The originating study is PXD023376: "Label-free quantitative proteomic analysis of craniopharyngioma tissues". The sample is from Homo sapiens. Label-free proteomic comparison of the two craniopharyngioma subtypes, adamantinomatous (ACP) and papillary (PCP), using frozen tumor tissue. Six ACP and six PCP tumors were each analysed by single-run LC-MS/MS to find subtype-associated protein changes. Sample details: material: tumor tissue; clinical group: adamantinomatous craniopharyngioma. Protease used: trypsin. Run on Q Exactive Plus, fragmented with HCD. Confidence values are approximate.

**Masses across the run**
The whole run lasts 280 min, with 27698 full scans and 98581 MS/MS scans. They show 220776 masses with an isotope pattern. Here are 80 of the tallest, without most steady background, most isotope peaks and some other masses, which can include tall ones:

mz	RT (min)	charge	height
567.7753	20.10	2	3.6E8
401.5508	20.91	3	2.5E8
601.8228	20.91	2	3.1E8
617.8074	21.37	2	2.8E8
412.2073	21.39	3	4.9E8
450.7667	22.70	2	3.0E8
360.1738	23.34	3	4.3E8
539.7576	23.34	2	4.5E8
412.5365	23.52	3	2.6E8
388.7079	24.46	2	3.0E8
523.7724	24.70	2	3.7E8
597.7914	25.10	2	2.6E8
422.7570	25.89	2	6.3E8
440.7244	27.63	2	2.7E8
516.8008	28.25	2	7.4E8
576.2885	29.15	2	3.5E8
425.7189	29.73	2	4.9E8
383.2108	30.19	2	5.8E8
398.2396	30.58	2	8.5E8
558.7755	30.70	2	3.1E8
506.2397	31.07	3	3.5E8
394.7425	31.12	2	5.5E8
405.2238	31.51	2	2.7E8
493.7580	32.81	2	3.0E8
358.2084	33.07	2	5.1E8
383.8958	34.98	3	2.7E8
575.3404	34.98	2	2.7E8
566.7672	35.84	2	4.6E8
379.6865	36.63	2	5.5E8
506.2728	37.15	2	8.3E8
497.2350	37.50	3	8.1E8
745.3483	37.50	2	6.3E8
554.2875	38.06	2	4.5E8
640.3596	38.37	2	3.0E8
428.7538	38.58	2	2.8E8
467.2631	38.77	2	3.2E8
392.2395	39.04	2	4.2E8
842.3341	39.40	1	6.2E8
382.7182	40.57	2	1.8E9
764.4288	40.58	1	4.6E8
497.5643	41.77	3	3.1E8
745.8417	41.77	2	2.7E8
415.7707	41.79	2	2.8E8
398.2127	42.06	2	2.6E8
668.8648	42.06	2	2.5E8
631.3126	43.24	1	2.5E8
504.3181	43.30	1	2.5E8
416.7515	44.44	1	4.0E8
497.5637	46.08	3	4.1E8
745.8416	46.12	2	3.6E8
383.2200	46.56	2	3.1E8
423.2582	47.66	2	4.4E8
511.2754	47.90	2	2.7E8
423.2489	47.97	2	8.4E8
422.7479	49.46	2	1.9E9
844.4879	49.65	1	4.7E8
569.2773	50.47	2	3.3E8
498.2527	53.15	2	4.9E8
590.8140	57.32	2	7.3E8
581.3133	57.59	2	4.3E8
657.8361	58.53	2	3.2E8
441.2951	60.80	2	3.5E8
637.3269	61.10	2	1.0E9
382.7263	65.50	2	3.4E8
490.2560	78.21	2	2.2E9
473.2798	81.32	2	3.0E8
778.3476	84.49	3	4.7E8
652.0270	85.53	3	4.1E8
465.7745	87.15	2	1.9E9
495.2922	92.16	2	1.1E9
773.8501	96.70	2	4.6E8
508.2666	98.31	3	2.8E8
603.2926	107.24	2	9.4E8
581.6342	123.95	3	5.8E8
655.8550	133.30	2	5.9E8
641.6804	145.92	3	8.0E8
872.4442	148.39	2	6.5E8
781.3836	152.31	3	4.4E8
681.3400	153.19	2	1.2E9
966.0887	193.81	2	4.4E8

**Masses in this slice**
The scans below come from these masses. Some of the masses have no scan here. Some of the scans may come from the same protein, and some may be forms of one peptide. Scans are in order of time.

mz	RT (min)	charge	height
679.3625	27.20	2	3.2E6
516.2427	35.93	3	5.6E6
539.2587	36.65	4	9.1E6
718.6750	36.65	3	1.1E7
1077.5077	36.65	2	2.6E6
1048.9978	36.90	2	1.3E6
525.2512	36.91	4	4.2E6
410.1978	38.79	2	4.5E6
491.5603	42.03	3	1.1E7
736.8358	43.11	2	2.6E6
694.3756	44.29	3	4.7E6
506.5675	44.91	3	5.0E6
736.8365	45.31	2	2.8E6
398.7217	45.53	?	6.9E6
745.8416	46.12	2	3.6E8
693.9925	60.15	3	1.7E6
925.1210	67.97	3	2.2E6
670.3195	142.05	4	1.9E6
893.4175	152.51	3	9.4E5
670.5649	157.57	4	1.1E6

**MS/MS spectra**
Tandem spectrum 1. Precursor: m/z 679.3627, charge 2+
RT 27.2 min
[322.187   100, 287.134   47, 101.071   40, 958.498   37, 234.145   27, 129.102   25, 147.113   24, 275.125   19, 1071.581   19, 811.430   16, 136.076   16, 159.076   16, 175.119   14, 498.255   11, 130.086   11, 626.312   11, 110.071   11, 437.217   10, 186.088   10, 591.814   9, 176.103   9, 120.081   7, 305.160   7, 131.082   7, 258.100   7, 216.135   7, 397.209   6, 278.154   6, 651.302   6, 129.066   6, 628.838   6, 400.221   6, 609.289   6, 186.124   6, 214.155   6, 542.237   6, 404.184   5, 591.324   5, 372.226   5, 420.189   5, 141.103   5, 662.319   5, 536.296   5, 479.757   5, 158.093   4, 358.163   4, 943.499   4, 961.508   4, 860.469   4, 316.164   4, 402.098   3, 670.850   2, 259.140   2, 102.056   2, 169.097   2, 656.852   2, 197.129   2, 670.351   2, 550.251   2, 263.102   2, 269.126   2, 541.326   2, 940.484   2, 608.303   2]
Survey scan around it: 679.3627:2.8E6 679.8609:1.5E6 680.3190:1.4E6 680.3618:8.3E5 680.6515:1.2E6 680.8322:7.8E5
Peak labels: 147.113 (y1 +K), 234.145 (y2 +S), 397.209 (y3 +Y), 498.255 (y4 +T), 626.312 (y5 +Q), 811.430 (y6 +K(cam)), 958.498 (y7 +F), 479.757 (y7++), 1071.581 (y8 +I), 536.296 (y8++), 628.838 (y10++ +GQ), 159.076 (b2 +TG), 287.134 (b3 +Q), 400.221 (b4 +I), 860.469 (b7 +FK(cam)Q), 961.508 (b8 +T), 129.102 (y1-H2O), 130.086 (y1-NH3), 216.135 (y2-H2O), 608.303 (y5-H2O), 609.289 (y5-NH3), 940.484 (y7-H2O), 591.324 (y9-H2O++), 591.814 (y9-NH3++), 269.126 (b3-H2O), 943.499 (b8-H2O), 131.082 (a2), 259.140 (a3), 372.226 (a4), 670.351 (prec-H2O++), 670.850 (prec-NH3++), 158.093 (internal GQ-CO), 186.088 (internal GQ), 101.071 (imm Q), 120.081 (imm F), 136.076 (imm Y)
Top hit: TGQIFK(cam)QTYSK (prob. 0.90)

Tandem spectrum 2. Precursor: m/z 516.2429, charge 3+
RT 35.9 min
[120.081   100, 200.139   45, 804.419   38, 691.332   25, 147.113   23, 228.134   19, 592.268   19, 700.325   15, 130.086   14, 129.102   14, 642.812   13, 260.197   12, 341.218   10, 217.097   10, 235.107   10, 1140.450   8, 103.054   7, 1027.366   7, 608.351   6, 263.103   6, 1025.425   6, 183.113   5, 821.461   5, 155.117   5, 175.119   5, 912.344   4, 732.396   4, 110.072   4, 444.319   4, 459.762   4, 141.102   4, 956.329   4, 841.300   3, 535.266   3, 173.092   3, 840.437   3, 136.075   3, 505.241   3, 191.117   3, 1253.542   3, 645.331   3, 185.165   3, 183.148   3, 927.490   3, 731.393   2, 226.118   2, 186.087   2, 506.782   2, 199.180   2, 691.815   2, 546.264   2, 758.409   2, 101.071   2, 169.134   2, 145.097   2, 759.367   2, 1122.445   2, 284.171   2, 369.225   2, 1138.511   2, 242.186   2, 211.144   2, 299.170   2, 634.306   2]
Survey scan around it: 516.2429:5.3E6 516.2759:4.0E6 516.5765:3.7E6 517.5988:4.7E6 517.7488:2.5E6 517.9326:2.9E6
Peak labels: 147.113 (y1 +K), 260.197 (y2 +L), 444.319 (y4 +AL), 731.393 (y6 +D(cam)D), 535.266 (y9++ +SHN), 642.812 (y11++ +TN), 700.325 (y12++ +D), 263.103 (b2 +FD), 129.102 (y1-H2O), 130.086 (y1-NH3), 242.186 (y2-H2O), 235.107 (a2), 110.072 (imm H), 120.081 (imm F)
Top hit: FDTNSHND(cam)DALLK (prob. 0.25) or FDTNSHNDD(cam)ALLK (prob. 0.25) or FDTNSH(cam)NDDALLK (prob. 0.20) or none of these (prob. 0.30)
These differ only in where the modification sits.

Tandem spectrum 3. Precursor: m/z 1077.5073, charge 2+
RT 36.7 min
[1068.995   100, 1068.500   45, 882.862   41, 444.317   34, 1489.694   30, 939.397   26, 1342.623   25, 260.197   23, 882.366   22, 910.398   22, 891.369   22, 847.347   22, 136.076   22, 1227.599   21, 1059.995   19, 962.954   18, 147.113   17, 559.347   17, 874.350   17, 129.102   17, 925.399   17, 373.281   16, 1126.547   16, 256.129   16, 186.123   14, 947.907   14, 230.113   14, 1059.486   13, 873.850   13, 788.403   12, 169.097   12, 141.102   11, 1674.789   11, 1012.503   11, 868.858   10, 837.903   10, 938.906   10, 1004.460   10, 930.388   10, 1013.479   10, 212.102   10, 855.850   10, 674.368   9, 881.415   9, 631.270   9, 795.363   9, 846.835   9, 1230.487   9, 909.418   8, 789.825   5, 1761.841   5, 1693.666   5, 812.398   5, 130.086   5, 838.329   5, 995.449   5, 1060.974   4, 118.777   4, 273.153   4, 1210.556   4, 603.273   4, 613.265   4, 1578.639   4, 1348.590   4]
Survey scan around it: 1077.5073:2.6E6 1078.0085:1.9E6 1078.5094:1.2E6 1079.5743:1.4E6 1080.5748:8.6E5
Peak labels: 147.113 (y1 +K), 260.197 (y2 +L), 373.281 (y3 +L), 444.317 (y4 +A), 559.347 (y5 +D), 674.368 (y6 +D), 788.403 (y7 +N), 1012.503 (y9 +SH), 1126.547 (y10 +N), 1227.599 (y11 +T), 1342.623 (y12 +D), 1489.694 (y13 +F), 1674.789 (y14 +K(cam)), 837.903 (y14++), 1761.841 (y15 +S), 881.415 (y15++), 962.954 (y16++ +Y), 1013.479 (y17++ +T), 230.113 (b2 +QT), 812.398 (b6), 855.850 (b14++), 891.369 (b15++ +A), 947.907 (b16++ +L), 1004.460 (b17++ +L), 129.102 (y1-H2O), 130.086 (y1-NH3), 1210.556 (y11-NH3), 212.102 (b2-H2O), 795.363 (b6-NH3), 909.418 (b7-H2O), 910.398 (b7-NH3), 1348.590 (b11-H2O), 1578.639 (b13-NH3), 789.825 (b13-NH3++), 1693.666 (b14-NH3), 846.835 (b14-H2O++), 847.347 (b14-NH3++), 882.366 (b15-H2O++), 882.862 (b15-NH3++), 938.906 (b16-H2O++), 939.397 (b16-NH3++), 995.449 (b17-H2O++), 1068.500 (prec-H2O++), 1068.995 (prec-NH3++), 273.153 (internal SK(cam)), 136.076 (imm Y)
Top hit: QTYSK(cam)FDTNSHNDDALLK (prob. 0.90)

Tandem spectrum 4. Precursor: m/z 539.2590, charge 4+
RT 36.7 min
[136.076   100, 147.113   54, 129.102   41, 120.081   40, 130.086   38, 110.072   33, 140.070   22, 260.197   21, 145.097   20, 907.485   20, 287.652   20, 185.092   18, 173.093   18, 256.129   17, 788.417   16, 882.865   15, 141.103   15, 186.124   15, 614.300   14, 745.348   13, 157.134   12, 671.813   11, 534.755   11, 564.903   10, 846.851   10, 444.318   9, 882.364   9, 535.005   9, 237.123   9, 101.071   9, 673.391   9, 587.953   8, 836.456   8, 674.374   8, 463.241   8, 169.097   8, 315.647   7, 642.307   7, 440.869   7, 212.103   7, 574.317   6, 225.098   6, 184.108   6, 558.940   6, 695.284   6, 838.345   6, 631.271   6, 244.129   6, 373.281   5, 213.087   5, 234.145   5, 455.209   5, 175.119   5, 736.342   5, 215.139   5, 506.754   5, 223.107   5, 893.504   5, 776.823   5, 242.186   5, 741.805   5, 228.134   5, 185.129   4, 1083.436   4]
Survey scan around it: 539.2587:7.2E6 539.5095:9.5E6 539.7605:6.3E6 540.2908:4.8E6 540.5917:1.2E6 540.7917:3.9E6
Same neutral mass as scan 3, in a different charge state and at about the same time. Recurring here: that scan's y1, y2, y3, y4, y6 and y7.
Peak labels: 147.113 (y1 +K), 260.197 (y2 +L), 373.281 (y3 +L), 444.318 (y4 +A), 674.374 (y6 +DD), 788.417 (y7 +N), 463.241 (y8++ +H), 506.754 (y9++ +S), 614.300 (y11++ +TN), 671.813 (y12++ +D), 745.348 (y13++ +F), 558.940 (y14+++ +K(cam)), 587.953 (y15+++ +S), 642.307 (y16+++ +Y), 129.102 (y1-H2O), 130.086 (y1-NH3), 242.186 (y2-H2O), 736.342 (y13-H2O++), 212.103 (b2-H2O), 213.087 (b2-NH3), 455.209 (b7-H2O++), 846.851 (b14-H2O++), 882.364 (b15-H2O++), 882.865 (b15-NH3++), 101.071 (a1), 534.755 (prec-H2O++++), 535.005 (prec-NH3++++), 157.134 (internal AL-CO), 185.129 (internal AL), 225.098 (internal SH), 110.072 (imm H), 120.081 (imm F), 136.076 (imm Y)
Top hit: QTYSK(cam)FDTNSHNDDALLK (prob. 0.85) or none of these (prob. 0.15)

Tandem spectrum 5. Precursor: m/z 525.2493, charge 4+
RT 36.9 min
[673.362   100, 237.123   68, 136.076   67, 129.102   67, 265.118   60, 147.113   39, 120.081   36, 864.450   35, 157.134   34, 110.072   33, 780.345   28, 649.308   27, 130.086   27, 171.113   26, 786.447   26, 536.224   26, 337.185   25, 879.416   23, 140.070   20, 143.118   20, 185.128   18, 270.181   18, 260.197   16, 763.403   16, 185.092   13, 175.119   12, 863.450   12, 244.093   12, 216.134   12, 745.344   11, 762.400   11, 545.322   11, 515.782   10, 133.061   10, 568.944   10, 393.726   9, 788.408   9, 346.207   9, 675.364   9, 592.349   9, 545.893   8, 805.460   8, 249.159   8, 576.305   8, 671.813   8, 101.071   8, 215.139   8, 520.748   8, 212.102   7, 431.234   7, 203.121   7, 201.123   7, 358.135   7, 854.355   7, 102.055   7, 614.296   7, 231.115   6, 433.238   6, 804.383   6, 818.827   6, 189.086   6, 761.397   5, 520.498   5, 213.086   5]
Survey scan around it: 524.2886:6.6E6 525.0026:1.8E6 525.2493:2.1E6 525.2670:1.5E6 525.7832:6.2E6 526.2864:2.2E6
Peak labels: 147.113 (y1 +K), 260.197 (y2 +L), 788.408 (y7), 614.296 (y11++), 671.813 (y12++ +D), 745.344 (y13++ +F), 568.944 (y15+++ +SK), 129.102 (y1-H2O), 130.086 (y1-NH3), 212.102 (b2-H2O), 213.086 (b2-NH3), 818.827 (b14-NH3++), 854.355 (b15-NH3++), 101.071 (a1), 520.498 (prec-H2O++++), 520.748 (prec-NH3++++), 110.072 (imm H), 120.081 (imm F), 136.076 (imm Y)
Top hit: QTYSKFDTNSHNDDALLK with an M+1 precursor (prob. 0.55) or Q(deam)TYSKFDTNSHNDDALLK (prob. 0.35)
The 1 Da shift has two readings: isotope or deamidation.

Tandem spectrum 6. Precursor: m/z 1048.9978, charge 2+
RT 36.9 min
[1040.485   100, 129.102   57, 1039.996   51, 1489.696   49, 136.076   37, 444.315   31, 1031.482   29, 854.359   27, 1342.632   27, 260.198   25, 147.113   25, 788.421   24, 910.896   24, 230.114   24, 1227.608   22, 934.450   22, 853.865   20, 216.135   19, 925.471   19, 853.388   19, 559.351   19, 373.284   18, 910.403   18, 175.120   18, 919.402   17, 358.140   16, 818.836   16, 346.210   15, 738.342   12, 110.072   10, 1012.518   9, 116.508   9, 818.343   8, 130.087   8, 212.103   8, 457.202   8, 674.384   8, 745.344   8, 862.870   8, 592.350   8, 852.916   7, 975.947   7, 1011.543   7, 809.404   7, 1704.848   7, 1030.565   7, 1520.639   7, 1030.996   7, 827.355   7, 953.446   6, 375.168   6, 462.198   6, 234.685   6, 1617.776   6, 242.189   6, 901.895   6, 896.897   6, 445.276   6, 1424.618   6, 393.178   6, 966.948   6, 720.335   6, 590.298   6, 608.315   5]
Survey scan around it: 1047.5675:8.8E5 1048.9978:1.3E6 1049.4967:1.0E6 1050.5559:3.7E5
Compared with scan 3, this peptide measures about 57.02 Da lighter. Shared peaks include that scan's y4, y5, y6, y7, y9, y11, y12 and y13. Shifted by that mass, divided by the ion's charge: that scan's b14++ to 827.355, b15++ to 862.870, b16++ to 919.402, b17++ to 975.947, y14 to 1617.776.
Peak labels: 147.113 (y1 +K), 260.198 (y2 +L), 373.284 (y3 +L), 444.315 (y4 +A), 559.351 (y5 +D), 674.384 (y6 +D), 788.421 (y7 +N), 925.471 (y8 +H), 1012.518 (y9 +S), 1227.608 (y11 +TN), 1342.632 (y12 +D), 1489.696 (y13 +F), 745.344 (y13++), 1617.776 (y14 +K), 809.404 (y14++), 1704.848 (y15 +S), 852.916 (y15++), 934.450 (y16++ +Y), 230.114 (b2 +QT), 393.178 (b3 +Y), 608.315 (b5 +SK), 827.355 (b14++), 862.870 (b15++ +A), 919.402 (b16++ +L), 975.947 (b17++ +L), 129.102 (y1-H2O), 130.087 (y1-NH3), 242.189 (y2-H2O), 212.103 (b2-H2O), 375.168 (b3-H2O), 462.198 (b4-H2O), 590.298 (b5-H2O), 738.342 (b6-NH3), 853.388 (b7-NH3), 953.446 (b8-H2O), 1520.639 (b13-H2O), 818.343 (b14-H2O++), 818.836 (b14-NH3++), 853.865 (b15-H2O++), 854.359 (b15-NH3++), 910.403 (b16-H2O++), 910.896 (b16-NH3++), 966.948 (b17-H2O++), 1039.996 (prec-H2O++), 1040.485 (prec-NH3++), 216.135 (internal SK), 110.072 (imm H), 136.076 (imm Y)
Top hit: QTYSKFDTNSHNDDALLK (prob. 0.99)

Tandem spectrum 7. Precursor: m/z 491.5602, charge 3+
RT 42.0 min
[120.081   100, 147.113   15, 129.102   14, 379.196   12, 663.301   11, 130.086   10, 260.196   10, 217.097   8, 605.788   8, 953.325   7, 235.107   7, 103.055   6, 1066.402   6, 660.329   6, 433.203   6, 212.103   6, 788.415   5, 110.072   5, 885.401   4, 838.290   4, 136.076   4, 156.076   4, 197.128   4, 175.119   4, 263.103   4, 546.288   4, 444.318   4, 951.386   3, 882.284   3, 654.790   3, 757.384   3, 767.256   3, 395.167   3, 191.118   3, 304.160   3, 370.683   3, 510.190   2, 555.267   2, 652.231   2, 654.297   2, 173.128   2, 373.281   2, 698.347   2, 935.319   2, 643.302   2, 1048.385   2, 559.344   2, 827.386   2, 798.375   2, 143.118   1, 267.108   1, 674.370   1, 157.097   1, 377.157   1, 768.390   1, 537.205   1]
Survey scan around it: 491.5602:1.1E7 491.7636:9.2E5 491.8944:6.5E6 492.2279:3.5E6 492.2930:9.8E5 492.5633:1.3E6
Relative to scan 6, the neutral mass is about 624.32 Da lighter. The peaks in common include scan 6's y1, y2, y3, y4, y5, y6 and y7.
Peak labels: 147.113 (y1 +K), 260.196 (y2 +L), 373.281 (y3 +L), 444.318 (y4 +A), 559.344 (y5 +D), 674.370 (y6 +D), 788.415 (y7 +N), 555.267 (y10++ +N(-nh3)SH), 605.788 (y11++ +T), 663.301 (y12++ +D), 263.103 (b2 +FD), 129.102 (y1-H2O), 130.086 (y1-NH3), 654.297 (y12-H2O++), 235.107 (a2), 110.072 (imm H), 120.081 (imm F)
Top hit: FDTN(-nh3)SHNDDALLK (prob. 0.70) or none of these (prob. 0.30)

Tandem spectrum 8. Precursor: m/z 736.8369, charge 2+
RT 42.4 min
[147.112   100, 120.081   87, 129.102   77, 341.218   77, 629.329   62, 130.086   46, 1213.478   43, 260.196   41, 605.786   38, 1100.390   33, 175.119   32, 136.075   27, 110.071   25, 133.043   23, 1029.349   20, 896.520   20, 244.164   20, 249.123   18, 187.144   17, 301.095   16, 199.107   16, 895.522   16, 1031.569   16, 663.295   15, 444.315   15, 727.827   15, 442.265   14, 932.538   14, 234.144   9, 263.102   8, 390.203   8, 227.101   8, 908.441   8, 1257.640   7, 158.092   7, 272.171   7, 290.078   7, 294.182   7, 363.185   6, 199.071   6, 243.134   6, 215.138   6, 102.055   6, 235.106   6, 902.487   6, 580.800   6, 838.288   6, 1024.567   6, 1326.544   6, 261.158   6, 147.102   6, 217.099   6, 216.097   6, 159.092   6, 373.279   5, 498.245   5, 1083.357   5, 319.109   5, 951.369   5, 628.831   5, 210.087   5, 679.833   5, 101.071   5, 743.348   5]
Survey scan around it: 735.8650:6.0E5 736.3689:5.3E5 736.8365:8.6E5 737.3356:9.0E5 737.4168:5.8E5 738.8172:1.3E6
Against scan 6, the neutral mass is about 624.32 Da lighter. Recurring here: that scan's y1, y2, y3 and y4.
Peak labels: 147.112 (y1 +K), 260.196 (y2 +L), 373.279 (y3 +L), 444.315 (y4 +A), 908.441 (y8), 498.245 (y9++ +S), 605.786 (y11++ +TN), 663.295 (y12++ +D), 263.102 (b2 +FD), 1029.349 (b9), 1100.390 (b10 +A), 1213.478 (b11 +L), 1326.544 (b12 +L), 129.102 (y1-H2O), 130.086 (y1-NH3), 1083.357 (b10-NH3), 235.106 (a2), 727.827 (prec-H2O++), 216.097 (internal TN), 110.071 (imm H), 120.081 (imm F)
Top hit: FDTNSHN(-nh3)DDALLK (prob. 0.65) or none of these (prob. 0.35)

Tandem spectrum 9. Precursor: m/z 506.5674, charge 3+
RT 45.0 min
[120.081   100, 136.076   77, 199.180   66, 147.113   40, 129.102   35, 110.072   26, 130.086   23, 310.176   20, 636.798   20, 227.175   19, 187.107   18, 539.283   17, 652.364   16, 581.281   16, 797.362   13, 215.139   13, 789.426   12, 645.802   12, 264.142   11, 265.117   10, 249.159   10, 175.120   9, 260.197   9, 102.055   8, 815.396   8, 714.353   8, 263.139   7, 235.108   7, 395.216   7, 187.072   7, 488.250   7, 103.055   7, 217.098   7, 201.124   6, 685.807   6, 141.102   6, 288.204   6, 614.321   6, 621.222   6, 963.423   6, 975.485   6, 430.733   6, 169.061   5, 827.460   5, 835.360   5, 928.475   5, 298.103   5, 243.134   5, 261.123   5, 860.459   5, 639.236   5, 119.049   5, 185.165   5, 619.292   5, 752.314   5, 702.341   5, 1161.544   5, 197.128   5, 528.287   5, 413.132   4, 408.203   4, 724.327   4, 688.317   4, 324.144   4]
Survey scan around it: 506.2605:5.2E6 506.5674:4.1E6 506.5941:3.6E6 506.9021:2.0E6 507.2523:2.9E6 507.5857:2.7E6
Peak labels: 147.113 (y1 +K), 260.197 (y2 +L), 685.807 (y12++), 129.102 (y1-H2O), 130.086 (y1-NH3), 619.292 (y11-H2O++), 235.108 (a2), 110.072 (imm H), 120.081 (imm F)
Top hit: FDTNS(fo)HNDDALLK (prob. 0.25) or FDT(fo)NSHNDDALLK (prob. 0.10) or none of these (prob. 0.65)
These differ only in where the modification sits.

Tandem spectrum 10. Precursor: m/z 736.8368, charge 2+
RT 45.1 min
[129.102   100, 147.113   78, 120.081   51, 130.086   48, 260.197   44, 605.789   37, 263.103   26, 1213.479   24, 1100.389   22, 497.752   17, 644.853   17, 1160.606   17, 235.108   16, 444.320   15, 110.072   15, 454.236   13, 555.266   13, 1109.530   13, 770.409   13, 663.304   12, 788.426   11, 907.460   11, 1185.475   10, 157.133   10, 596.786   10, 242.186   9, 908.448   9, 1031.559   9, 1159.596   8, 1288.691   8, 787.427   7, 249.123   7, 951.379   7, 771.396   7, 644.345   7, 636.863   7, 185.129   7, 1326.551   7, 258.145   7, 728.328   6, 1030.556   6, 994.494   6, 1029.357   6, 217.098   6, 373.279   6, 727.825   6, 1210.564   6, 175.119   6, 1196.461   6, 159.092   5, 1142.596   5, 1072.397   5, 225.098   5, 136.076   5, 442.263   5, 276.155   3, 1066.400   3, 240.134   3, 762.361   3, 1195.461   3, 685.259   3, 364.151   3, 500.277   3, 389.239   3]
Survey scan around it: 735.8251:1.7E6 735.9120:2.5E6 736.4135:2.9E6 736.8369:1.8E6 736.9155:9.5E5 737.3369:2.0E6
Relative to scan 6, the neutral mass is about 624.32 Da lighter. Shared peaks include scan 6's y1, y2, y3 and y4.
Peak labels: 147.113 (y1 +K), 260.197 (y2 +L), 373.279 (y3 +L), 444.320 (y4 +A), 1109.530 (y10), 555.266 (y10++), 1210.564 (y11 +T), 605.789 (y11++), 663.304 (y12++ +D), 263.103 (b2 +FD), 364.151 (b3 +T), 685.259 (b6 +N(-nh3)SH), 1029.357 (b9 +NDD), 1100.389 (b10 +A), 1213.479 (b11 +L), 1326.551 (b12 +L), 129.102 (y1-H2O), 130.086 (y1-NH3), 242.186 (y2-H2O), 770.409 (y7-H2O), 771.396 (y7-NH3), 907.460 (y8-H2O), 908.448 (y8-NH3), 454.236 (y8-H2O++), 994.494 (y9-H2O), 497.752 (y9-H2O++), 596.786 (y11-H2O++), 1195.461 (b11-H2O), 1196.461 (b11-NH3), 235.108 (a2), 1072.397 (a10), 727.825 (prec-H2O++), 728.328 (prec-NH3++), 157.133 (internal AL-CO), 185.129 (internal AL), 225.098 (internal SH), 110.072 (imm H), 120.081 (imm F)
Top hit: FDTN(-nh3)SHNDDALLK (prob. 0.65) or FDTNSHN(-nh3)DDALLK (prob. 0.05) or none of these (prob. 0.30)
These differ only in where the modification sits.

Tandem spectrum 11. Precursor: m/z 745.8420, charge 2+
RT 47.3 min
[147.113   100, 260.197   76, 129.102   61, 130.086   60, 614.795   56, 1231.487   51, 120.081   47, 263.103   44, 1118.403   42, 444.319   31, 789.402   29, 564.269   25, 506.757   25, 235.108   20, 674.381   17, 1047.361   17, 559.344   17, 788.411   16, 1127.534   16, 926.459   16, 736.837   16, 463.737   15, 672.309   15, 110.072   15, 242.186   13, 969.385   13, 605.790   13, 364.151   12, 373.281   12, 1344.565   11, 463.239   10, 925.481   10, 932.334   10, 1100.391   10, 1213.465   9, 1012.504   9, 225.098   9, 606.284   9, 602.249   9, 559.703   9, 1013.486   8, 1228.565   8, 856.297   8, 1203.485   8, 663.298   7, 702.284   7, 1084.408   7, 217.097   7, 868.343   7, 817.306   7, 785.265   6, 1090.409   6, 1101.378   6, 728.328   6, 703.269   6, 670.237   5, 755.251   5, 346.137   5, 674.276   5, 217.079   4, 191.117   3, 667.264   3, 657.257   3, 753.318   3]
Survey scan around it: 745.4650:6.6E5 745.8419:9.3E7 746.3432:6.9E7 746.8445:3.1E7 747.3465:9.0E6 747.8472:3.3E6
Compared with scan 6, the neutral mass is about 606.31 Da lighter. Recurring here: that scan's y1, y2, y3, y4, y5, y7, y8 and y9. Moved by the same mass, divided by the ion's charge: scan 6's b15++ to 559.703 (b10++ here).
Peak labels: 147.113 (y1 +K), 260.197 (y2 +L), 373.281 (y3 +L), 444.319 (y4 +A), 559.344 (y5 +D), 788.411 (y7 +ND), 925.481 (y8 +H), 463.239 (y8++), 1012.504 (y9 +S), 506.757 (y9++), 1127.534 (y10 +N(deam)), 564.269 (y10++), 614.795 (y11++ +T), 672.309 (y12++ +D), 263.103 (b2 +FD), 364.151 (b3 +T), 703.269 (b6 +N(deam)SH), 817.306 (b7 +N), 932.334 (b8 +D), 1047.361 (b9 +D), 1118.403 (b10 +A), 559.703 (b10++), 1231.487 (b11 +L), 1344.565 (b12 +L), 129.102 (y1-H2O), 130.086 (y1-NH3), 242.186 (y2-H2O), 605.790 (y11-H2O++), 606.284 (y11-NH3++), 663.298 (y12-H2O++), 346.137 (b3-H2O), 1100.391 (b10-H2O), 1101.378 (b10-NH3), 1213.465 (b11-H2O), 235.108 (a2), 1090.409 (a10), 1203.485 (a11), 736.837 (prec-H2O++), 225.098 (internal SH), 110.072 (imm H), 120.081 (imm F)
Top hit: FDTN(deam)SHNDDALLK (prob. 0.60) or FDTNSHN(deam)DDALLK (prob. 0.35)
These differ only in where the modification sits.

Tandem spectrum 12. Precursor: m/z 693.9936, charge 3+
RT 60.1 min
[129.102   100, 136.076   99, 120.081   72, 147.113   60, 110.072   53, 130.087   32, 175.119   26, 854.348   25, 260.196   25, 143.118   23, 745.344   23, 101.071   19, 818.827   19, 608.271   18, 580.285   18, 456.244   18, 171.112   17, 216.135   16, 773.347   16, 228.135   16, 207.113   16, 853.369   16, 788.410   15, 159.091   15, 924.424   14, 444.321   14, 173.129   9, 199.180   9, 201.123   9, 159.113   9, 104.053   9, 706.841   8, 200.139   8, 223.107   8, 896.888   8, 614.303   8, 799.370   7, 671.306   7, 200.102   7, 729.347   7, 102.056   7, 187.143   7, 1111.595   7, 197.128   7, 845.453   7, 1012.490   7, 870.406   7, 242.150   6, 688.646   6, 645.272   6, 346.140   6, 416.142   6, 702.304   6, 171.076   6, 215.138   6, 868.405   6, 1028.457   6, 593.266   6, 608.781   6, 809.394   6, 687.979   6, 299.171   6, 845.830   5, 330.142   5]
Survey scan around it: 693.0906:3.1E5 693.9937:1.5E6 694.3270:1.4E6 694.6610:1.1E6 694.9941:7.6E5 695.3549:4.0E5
Against scan 6, this peptide measures about 17.02 Da lighter. Shared peaks include scan 6's y1, y2, y4, y7, y13++ and y14++. Shifted by that mass, divided by the ion's charge: scan 6's b14++ to 818.827, b15++ to 854.348.
Peak labels: 147.113 (y1 +K), 260.196 (y2 +L), 187.143 (y3++ +L), 444.321 (y4 +A), 788.410 (y7 +NDD), 1012.490 (y9 +SH), 614.303 (y11++ +TN), 745.344 (y13++ +FD), 809.394 (y14++ +K), 853.369 (b7), 818.827 (b14++), 854.348 (b15++ +A), 129.102 (y1-H2O), 130.087 (y1-NH3), 845.830 (b15-NH3++), 687.979 (prec-H2O+++), 216.135 (internal SK), 416.142 (internal NDDA), 101.071 (imm Q), 110.072 (imm H), 120.081 (imm F), 136.076 (imm Y)
Top hit: (pyro)-QTYSKFDTNSHNDDALLK (prob. 0.99)

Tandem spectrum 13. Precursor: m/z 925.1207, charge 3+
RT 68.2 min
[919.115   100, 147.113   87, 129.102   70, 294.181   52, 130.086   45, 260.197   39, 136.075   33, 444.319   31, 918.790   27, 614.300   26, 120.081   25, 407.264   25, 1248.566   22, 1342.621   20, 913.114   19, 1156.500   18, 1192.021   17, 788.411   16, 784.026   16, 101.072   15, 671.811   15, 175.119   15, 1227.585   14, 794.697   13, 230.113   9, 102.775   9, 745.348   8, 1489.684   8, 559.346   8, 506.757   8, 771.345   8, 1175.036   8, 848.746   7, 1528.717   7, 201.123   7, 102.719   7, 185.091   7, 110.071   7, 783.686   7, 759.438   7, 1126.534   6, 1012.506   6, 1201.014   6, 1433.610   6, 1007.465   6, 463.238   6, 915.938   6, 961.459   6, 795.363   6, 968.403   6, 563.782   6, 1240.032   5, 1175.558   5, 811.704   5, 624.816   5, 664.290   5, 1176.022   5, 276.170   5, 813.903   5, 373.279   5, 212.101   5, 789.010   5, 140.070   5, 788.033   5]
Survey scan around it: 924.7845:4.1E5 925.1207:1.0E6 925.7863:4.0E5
Peak labels: 147.113 (y1 +K), 260.197 (y2 +L), 373.279 (y3 +L), 444.319 (y4 +A), 559.346 (y5 +D), 788.411 (y7 +ND), 463.238 (y8++ +H), 1012.506 (y9 +S), 506.757 (y9++), 1126.534 (y10 +N), 563.782 (y10++), 1227.585 (y11 +T), 614.300 (y11++), 1342.621 (y12 +D), 671.811 (y12++), 1489.684 (y13 +F), 745.348 (y13++), 129.102 (y1-H2O), 130.086 (y1-NH3), 1528.717 (b13-NH3), 915.938 (b16-NH3++), 1156.500 (b20-NH3++), 1192.021 (b21-NH3++), 1248.566 (b22-NH3++), 918.790 (prec-H2O+++), 919.115 (prec-NH3+++), 212.101 (internal QT-H2O), 230.113 (internal QT), 276.170 (internal FK), 101.072 (imm Q), 110.071 (imm H), 120.081 (imm F), 136.075 (imm Y)
Top hit: TGQ(deam)IFKQTYSKFDTNSHNDDALLK with an M+1 precursor (prob. 0.40) or TGQIFKQ(deam)TYSKFDTNSHNDDALLK with an M+1 precursor (prob. 0.40) or TGQIFKQTYSKFDTNSHNDDALLK with an M+2 precursor (prob. 0.10)
The 1 Da shift has two readings: isotope or deamidation.

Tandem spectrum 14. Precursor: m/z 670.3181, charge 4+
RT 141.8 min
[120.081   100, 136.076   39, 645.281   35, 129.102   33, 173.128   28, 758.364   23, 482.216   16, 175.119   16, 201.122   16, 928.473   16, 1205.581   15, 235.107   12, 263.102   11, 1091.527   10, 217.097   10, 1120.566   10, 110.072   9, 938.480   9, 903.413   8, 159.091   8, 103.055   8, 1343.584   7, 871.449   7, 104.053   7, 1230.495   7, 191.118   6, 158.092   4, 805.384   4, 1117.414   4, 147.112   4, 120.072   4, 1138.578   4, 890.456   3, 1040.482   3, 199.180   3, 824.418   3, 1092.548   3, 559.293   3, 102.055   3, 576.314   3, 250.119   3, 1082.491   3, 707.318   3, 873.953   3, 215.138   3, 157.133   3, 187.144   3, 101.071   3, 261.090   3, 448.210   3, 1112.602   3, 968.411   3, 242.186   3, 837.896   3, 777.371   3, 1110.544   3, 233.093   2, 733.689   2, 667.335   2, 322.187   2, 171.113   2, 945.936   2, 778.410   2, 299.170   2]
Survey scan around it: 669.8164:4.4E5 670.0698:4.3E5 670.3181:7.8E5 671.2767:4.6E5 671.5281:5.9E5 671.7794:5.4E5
Peak labels: 175.119 (y1 +R), 322.187 (y2 +F), 482.216 (y3 +C(cam)), 645.281 (y4 +Y), 758.364 (y5 +L), 871.449 (y6 +L), 928.473 (y7 +G), 1091.527 (y8 +Y), 1205.581 (y9 +N), 667.335 (y10++ +K), 733.689 (y18+++), 805.384 (y20+++ +TN), 263.102 (b2 +FD), 1117.414 (b10), 1230.495 (b11 +L), 1343.584 (b12 +L), 903.413 (b16++), 158.092 (y1-NH3), 235.107 (a2), 171.113 (internal GL), 242.186 (internal LK), 110.072 (imm H), 120.081 (imm F), 136.076 (imm Y)
Top hit: FDTNSHNDDALLKNYGLLYC(cam)FR with an M+2 precursor (prob. 0.99)

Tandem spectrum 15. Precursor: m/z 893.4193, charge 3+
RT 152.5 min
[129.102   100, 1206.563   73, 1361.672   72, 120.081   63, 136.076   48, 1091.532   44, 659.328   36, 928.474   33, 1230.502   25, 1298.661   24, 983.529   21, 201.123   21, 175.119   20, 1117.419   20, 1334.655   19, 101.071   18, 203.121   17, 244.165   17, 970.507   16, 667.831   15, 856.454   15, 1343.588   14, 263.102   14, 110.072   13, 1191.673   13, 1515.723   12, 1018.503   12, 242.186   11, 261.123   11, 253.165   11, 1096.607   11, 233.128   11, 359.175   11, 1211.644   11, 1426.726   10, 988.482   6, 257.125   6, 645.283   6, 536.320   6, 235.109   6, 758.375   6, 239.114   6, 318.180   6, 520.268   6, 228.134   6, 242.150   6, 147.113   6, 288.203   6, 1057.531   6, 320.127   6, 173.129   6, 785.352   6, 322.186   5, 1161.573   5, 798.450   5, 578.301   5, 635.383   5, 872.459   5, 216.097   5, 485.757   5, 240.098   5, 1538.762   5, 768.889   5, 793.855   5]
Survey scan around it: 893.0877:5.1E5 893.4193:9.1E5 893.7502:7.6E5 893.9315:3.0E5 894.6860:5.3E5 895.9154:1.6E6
Peak labels: 175.119 (y1 +R), 322.186 (y2 +F), 645.283 (y4 +YC(cam)), 928.474 (y7 +GLL), 1091.532 (y8 +Y), 1206.563 (y9 +N(deam)), 1334.655 (y10 +K), 667.831 (y10++), 988.482 (y16++), 263.102 (b2 +FD), 1117.419 (b10), 1230.502 (b11 +L), 1343.588 (b12 +L), 793.855 (b14++ +KN(deam)), 785.352 (b14-NH3++), 235.109 (a2), 216.097 (internal TN), 242.186 (internal LK), 110.072 (imm H), 120.081 (imm F), 136.076 (imm Y)
Top hit: FDTNSHNDDALLKN(deam)YGLLYC(cam)FR with an M+1 precursor (prob. 0.90)

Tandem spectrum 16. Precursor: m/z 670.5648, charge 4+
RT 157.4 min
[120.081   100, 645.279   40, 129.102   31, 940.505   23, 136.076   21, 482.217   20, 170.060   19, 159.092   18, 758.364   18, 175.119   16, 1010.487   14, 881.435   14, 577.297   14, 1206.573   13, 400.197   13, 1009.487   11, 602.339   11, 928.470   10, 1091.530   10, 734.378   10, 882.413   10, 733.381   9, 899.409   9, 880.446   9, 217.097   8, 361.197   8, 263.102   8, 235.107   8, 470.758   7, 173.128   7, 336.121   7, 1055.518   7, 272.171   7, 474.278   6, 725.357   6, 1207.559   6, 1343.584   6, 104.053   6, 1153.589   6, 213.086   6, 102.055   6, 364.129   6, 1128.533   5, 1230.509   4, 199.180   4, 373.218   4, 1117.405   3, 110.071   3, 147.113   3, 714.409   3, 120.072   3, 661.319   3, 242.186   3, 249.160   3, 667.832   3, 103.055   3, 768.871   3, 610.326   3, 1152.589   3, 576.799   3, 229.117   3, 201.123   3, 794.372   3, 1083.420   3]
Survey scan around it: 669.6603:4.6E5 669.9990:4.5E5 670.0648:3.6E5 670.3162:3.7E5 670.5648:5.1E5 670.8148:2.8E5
Peak labels: 175.119 (y1 +R), 482.217 (y3 +C(cam)F), 645.279 (y4 +Y), 758.364 (y5 +L), 928.470 (y7 +GL), 1091.530 (y8 +Y), 1206.573 (y9 +N(deam)), 667.832 (y10++ +K), 263.102 (b2 +FD), 1117.405 (b10), 1230.509 (b11 +L), 1343.584 (b12 +L), 235.107 (a2), 242.186 (internal LK), 336.121 (internal N(deam)YG), 110.071 (imm H), 120.081 (imm F), 136.076 (imm Y)
Top hit: FDTNSHNDDALLKN(deam)YGLLYC(cam)FR with an M+2 precursor (prob. 0.90)

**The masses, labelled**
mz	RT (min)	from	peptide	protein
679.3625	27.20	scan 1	TGQIFK(cam)QTYSK	GH1
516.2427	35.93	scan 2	FDTNSHND(cam)DALLK (only a guess)	GH1, if the peptide is right
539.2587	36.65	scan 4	QTYSK(cam)FDTNSHNDDALLK	GH1
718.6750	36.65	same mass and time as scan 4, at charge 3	QTYSK(cam)FDTNSHNDDALLK	GH1
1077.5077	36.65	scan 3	QTYSK(cam)FDTNSHNDDALLK	GH1
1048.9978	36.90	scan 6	QTYSKFDTNSHNDDALLK	GH1
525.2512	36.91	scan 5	QTYSKFDTNSHNDDALLK with an M+1 precursor (uncertain)	GH1
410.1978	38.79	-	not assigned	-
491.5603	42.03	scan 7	FDTN(-nh3)SHNDDALLK (uncertain)	GH1, if the peptide is right
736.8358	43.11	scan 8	FDTNSHN(-nh3)DDALLK (uncertain)	GH1, if the peptide is right
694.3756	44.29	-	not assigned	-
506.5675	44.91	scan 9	FDTNS(fo)HNDDALLK (only a guess)	GH1, if the peptide is right
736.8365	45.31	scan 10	FDTN(-nh3)SHNDDALLK (uncertain)	GH1, if the peptide is right
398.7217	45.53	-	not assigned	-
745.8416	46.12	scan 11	FDTN(deam)SHNDDALLK (site uncertain)	GH1
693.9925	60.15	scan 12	(pyro)-QTYSKFDTNSHNDDALLK	GH1
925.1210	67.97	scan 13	TGQ(deam)IFKQTYSKFDTNSHNDDALLK with an M+1 precursor (uncertain)	GH1
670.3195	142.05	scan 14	FDTNSHNDDALLKNYGLLYC(cam)FR with an M+2 precursor	GH1
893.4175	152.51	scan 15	FDTNSHNDDALLKN(deam)YGLLYC(cam)FR with an M+1 precursor	GH1
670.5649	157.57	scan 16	FDTNSHNDDALLKN(deam)YGLLYC(cam)FR with an M+2 precursor	GH1

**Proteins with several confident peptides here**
- Scans 1, 3, 4, 5, 6, 11, 12, 13, 14, 15 and 16: 5 peptides of Somatotropin (GH1, P01241). These scans cover residues 161-193 of its 217 residues. Scans 2, 7, 8, 9 and 10 may belong here too.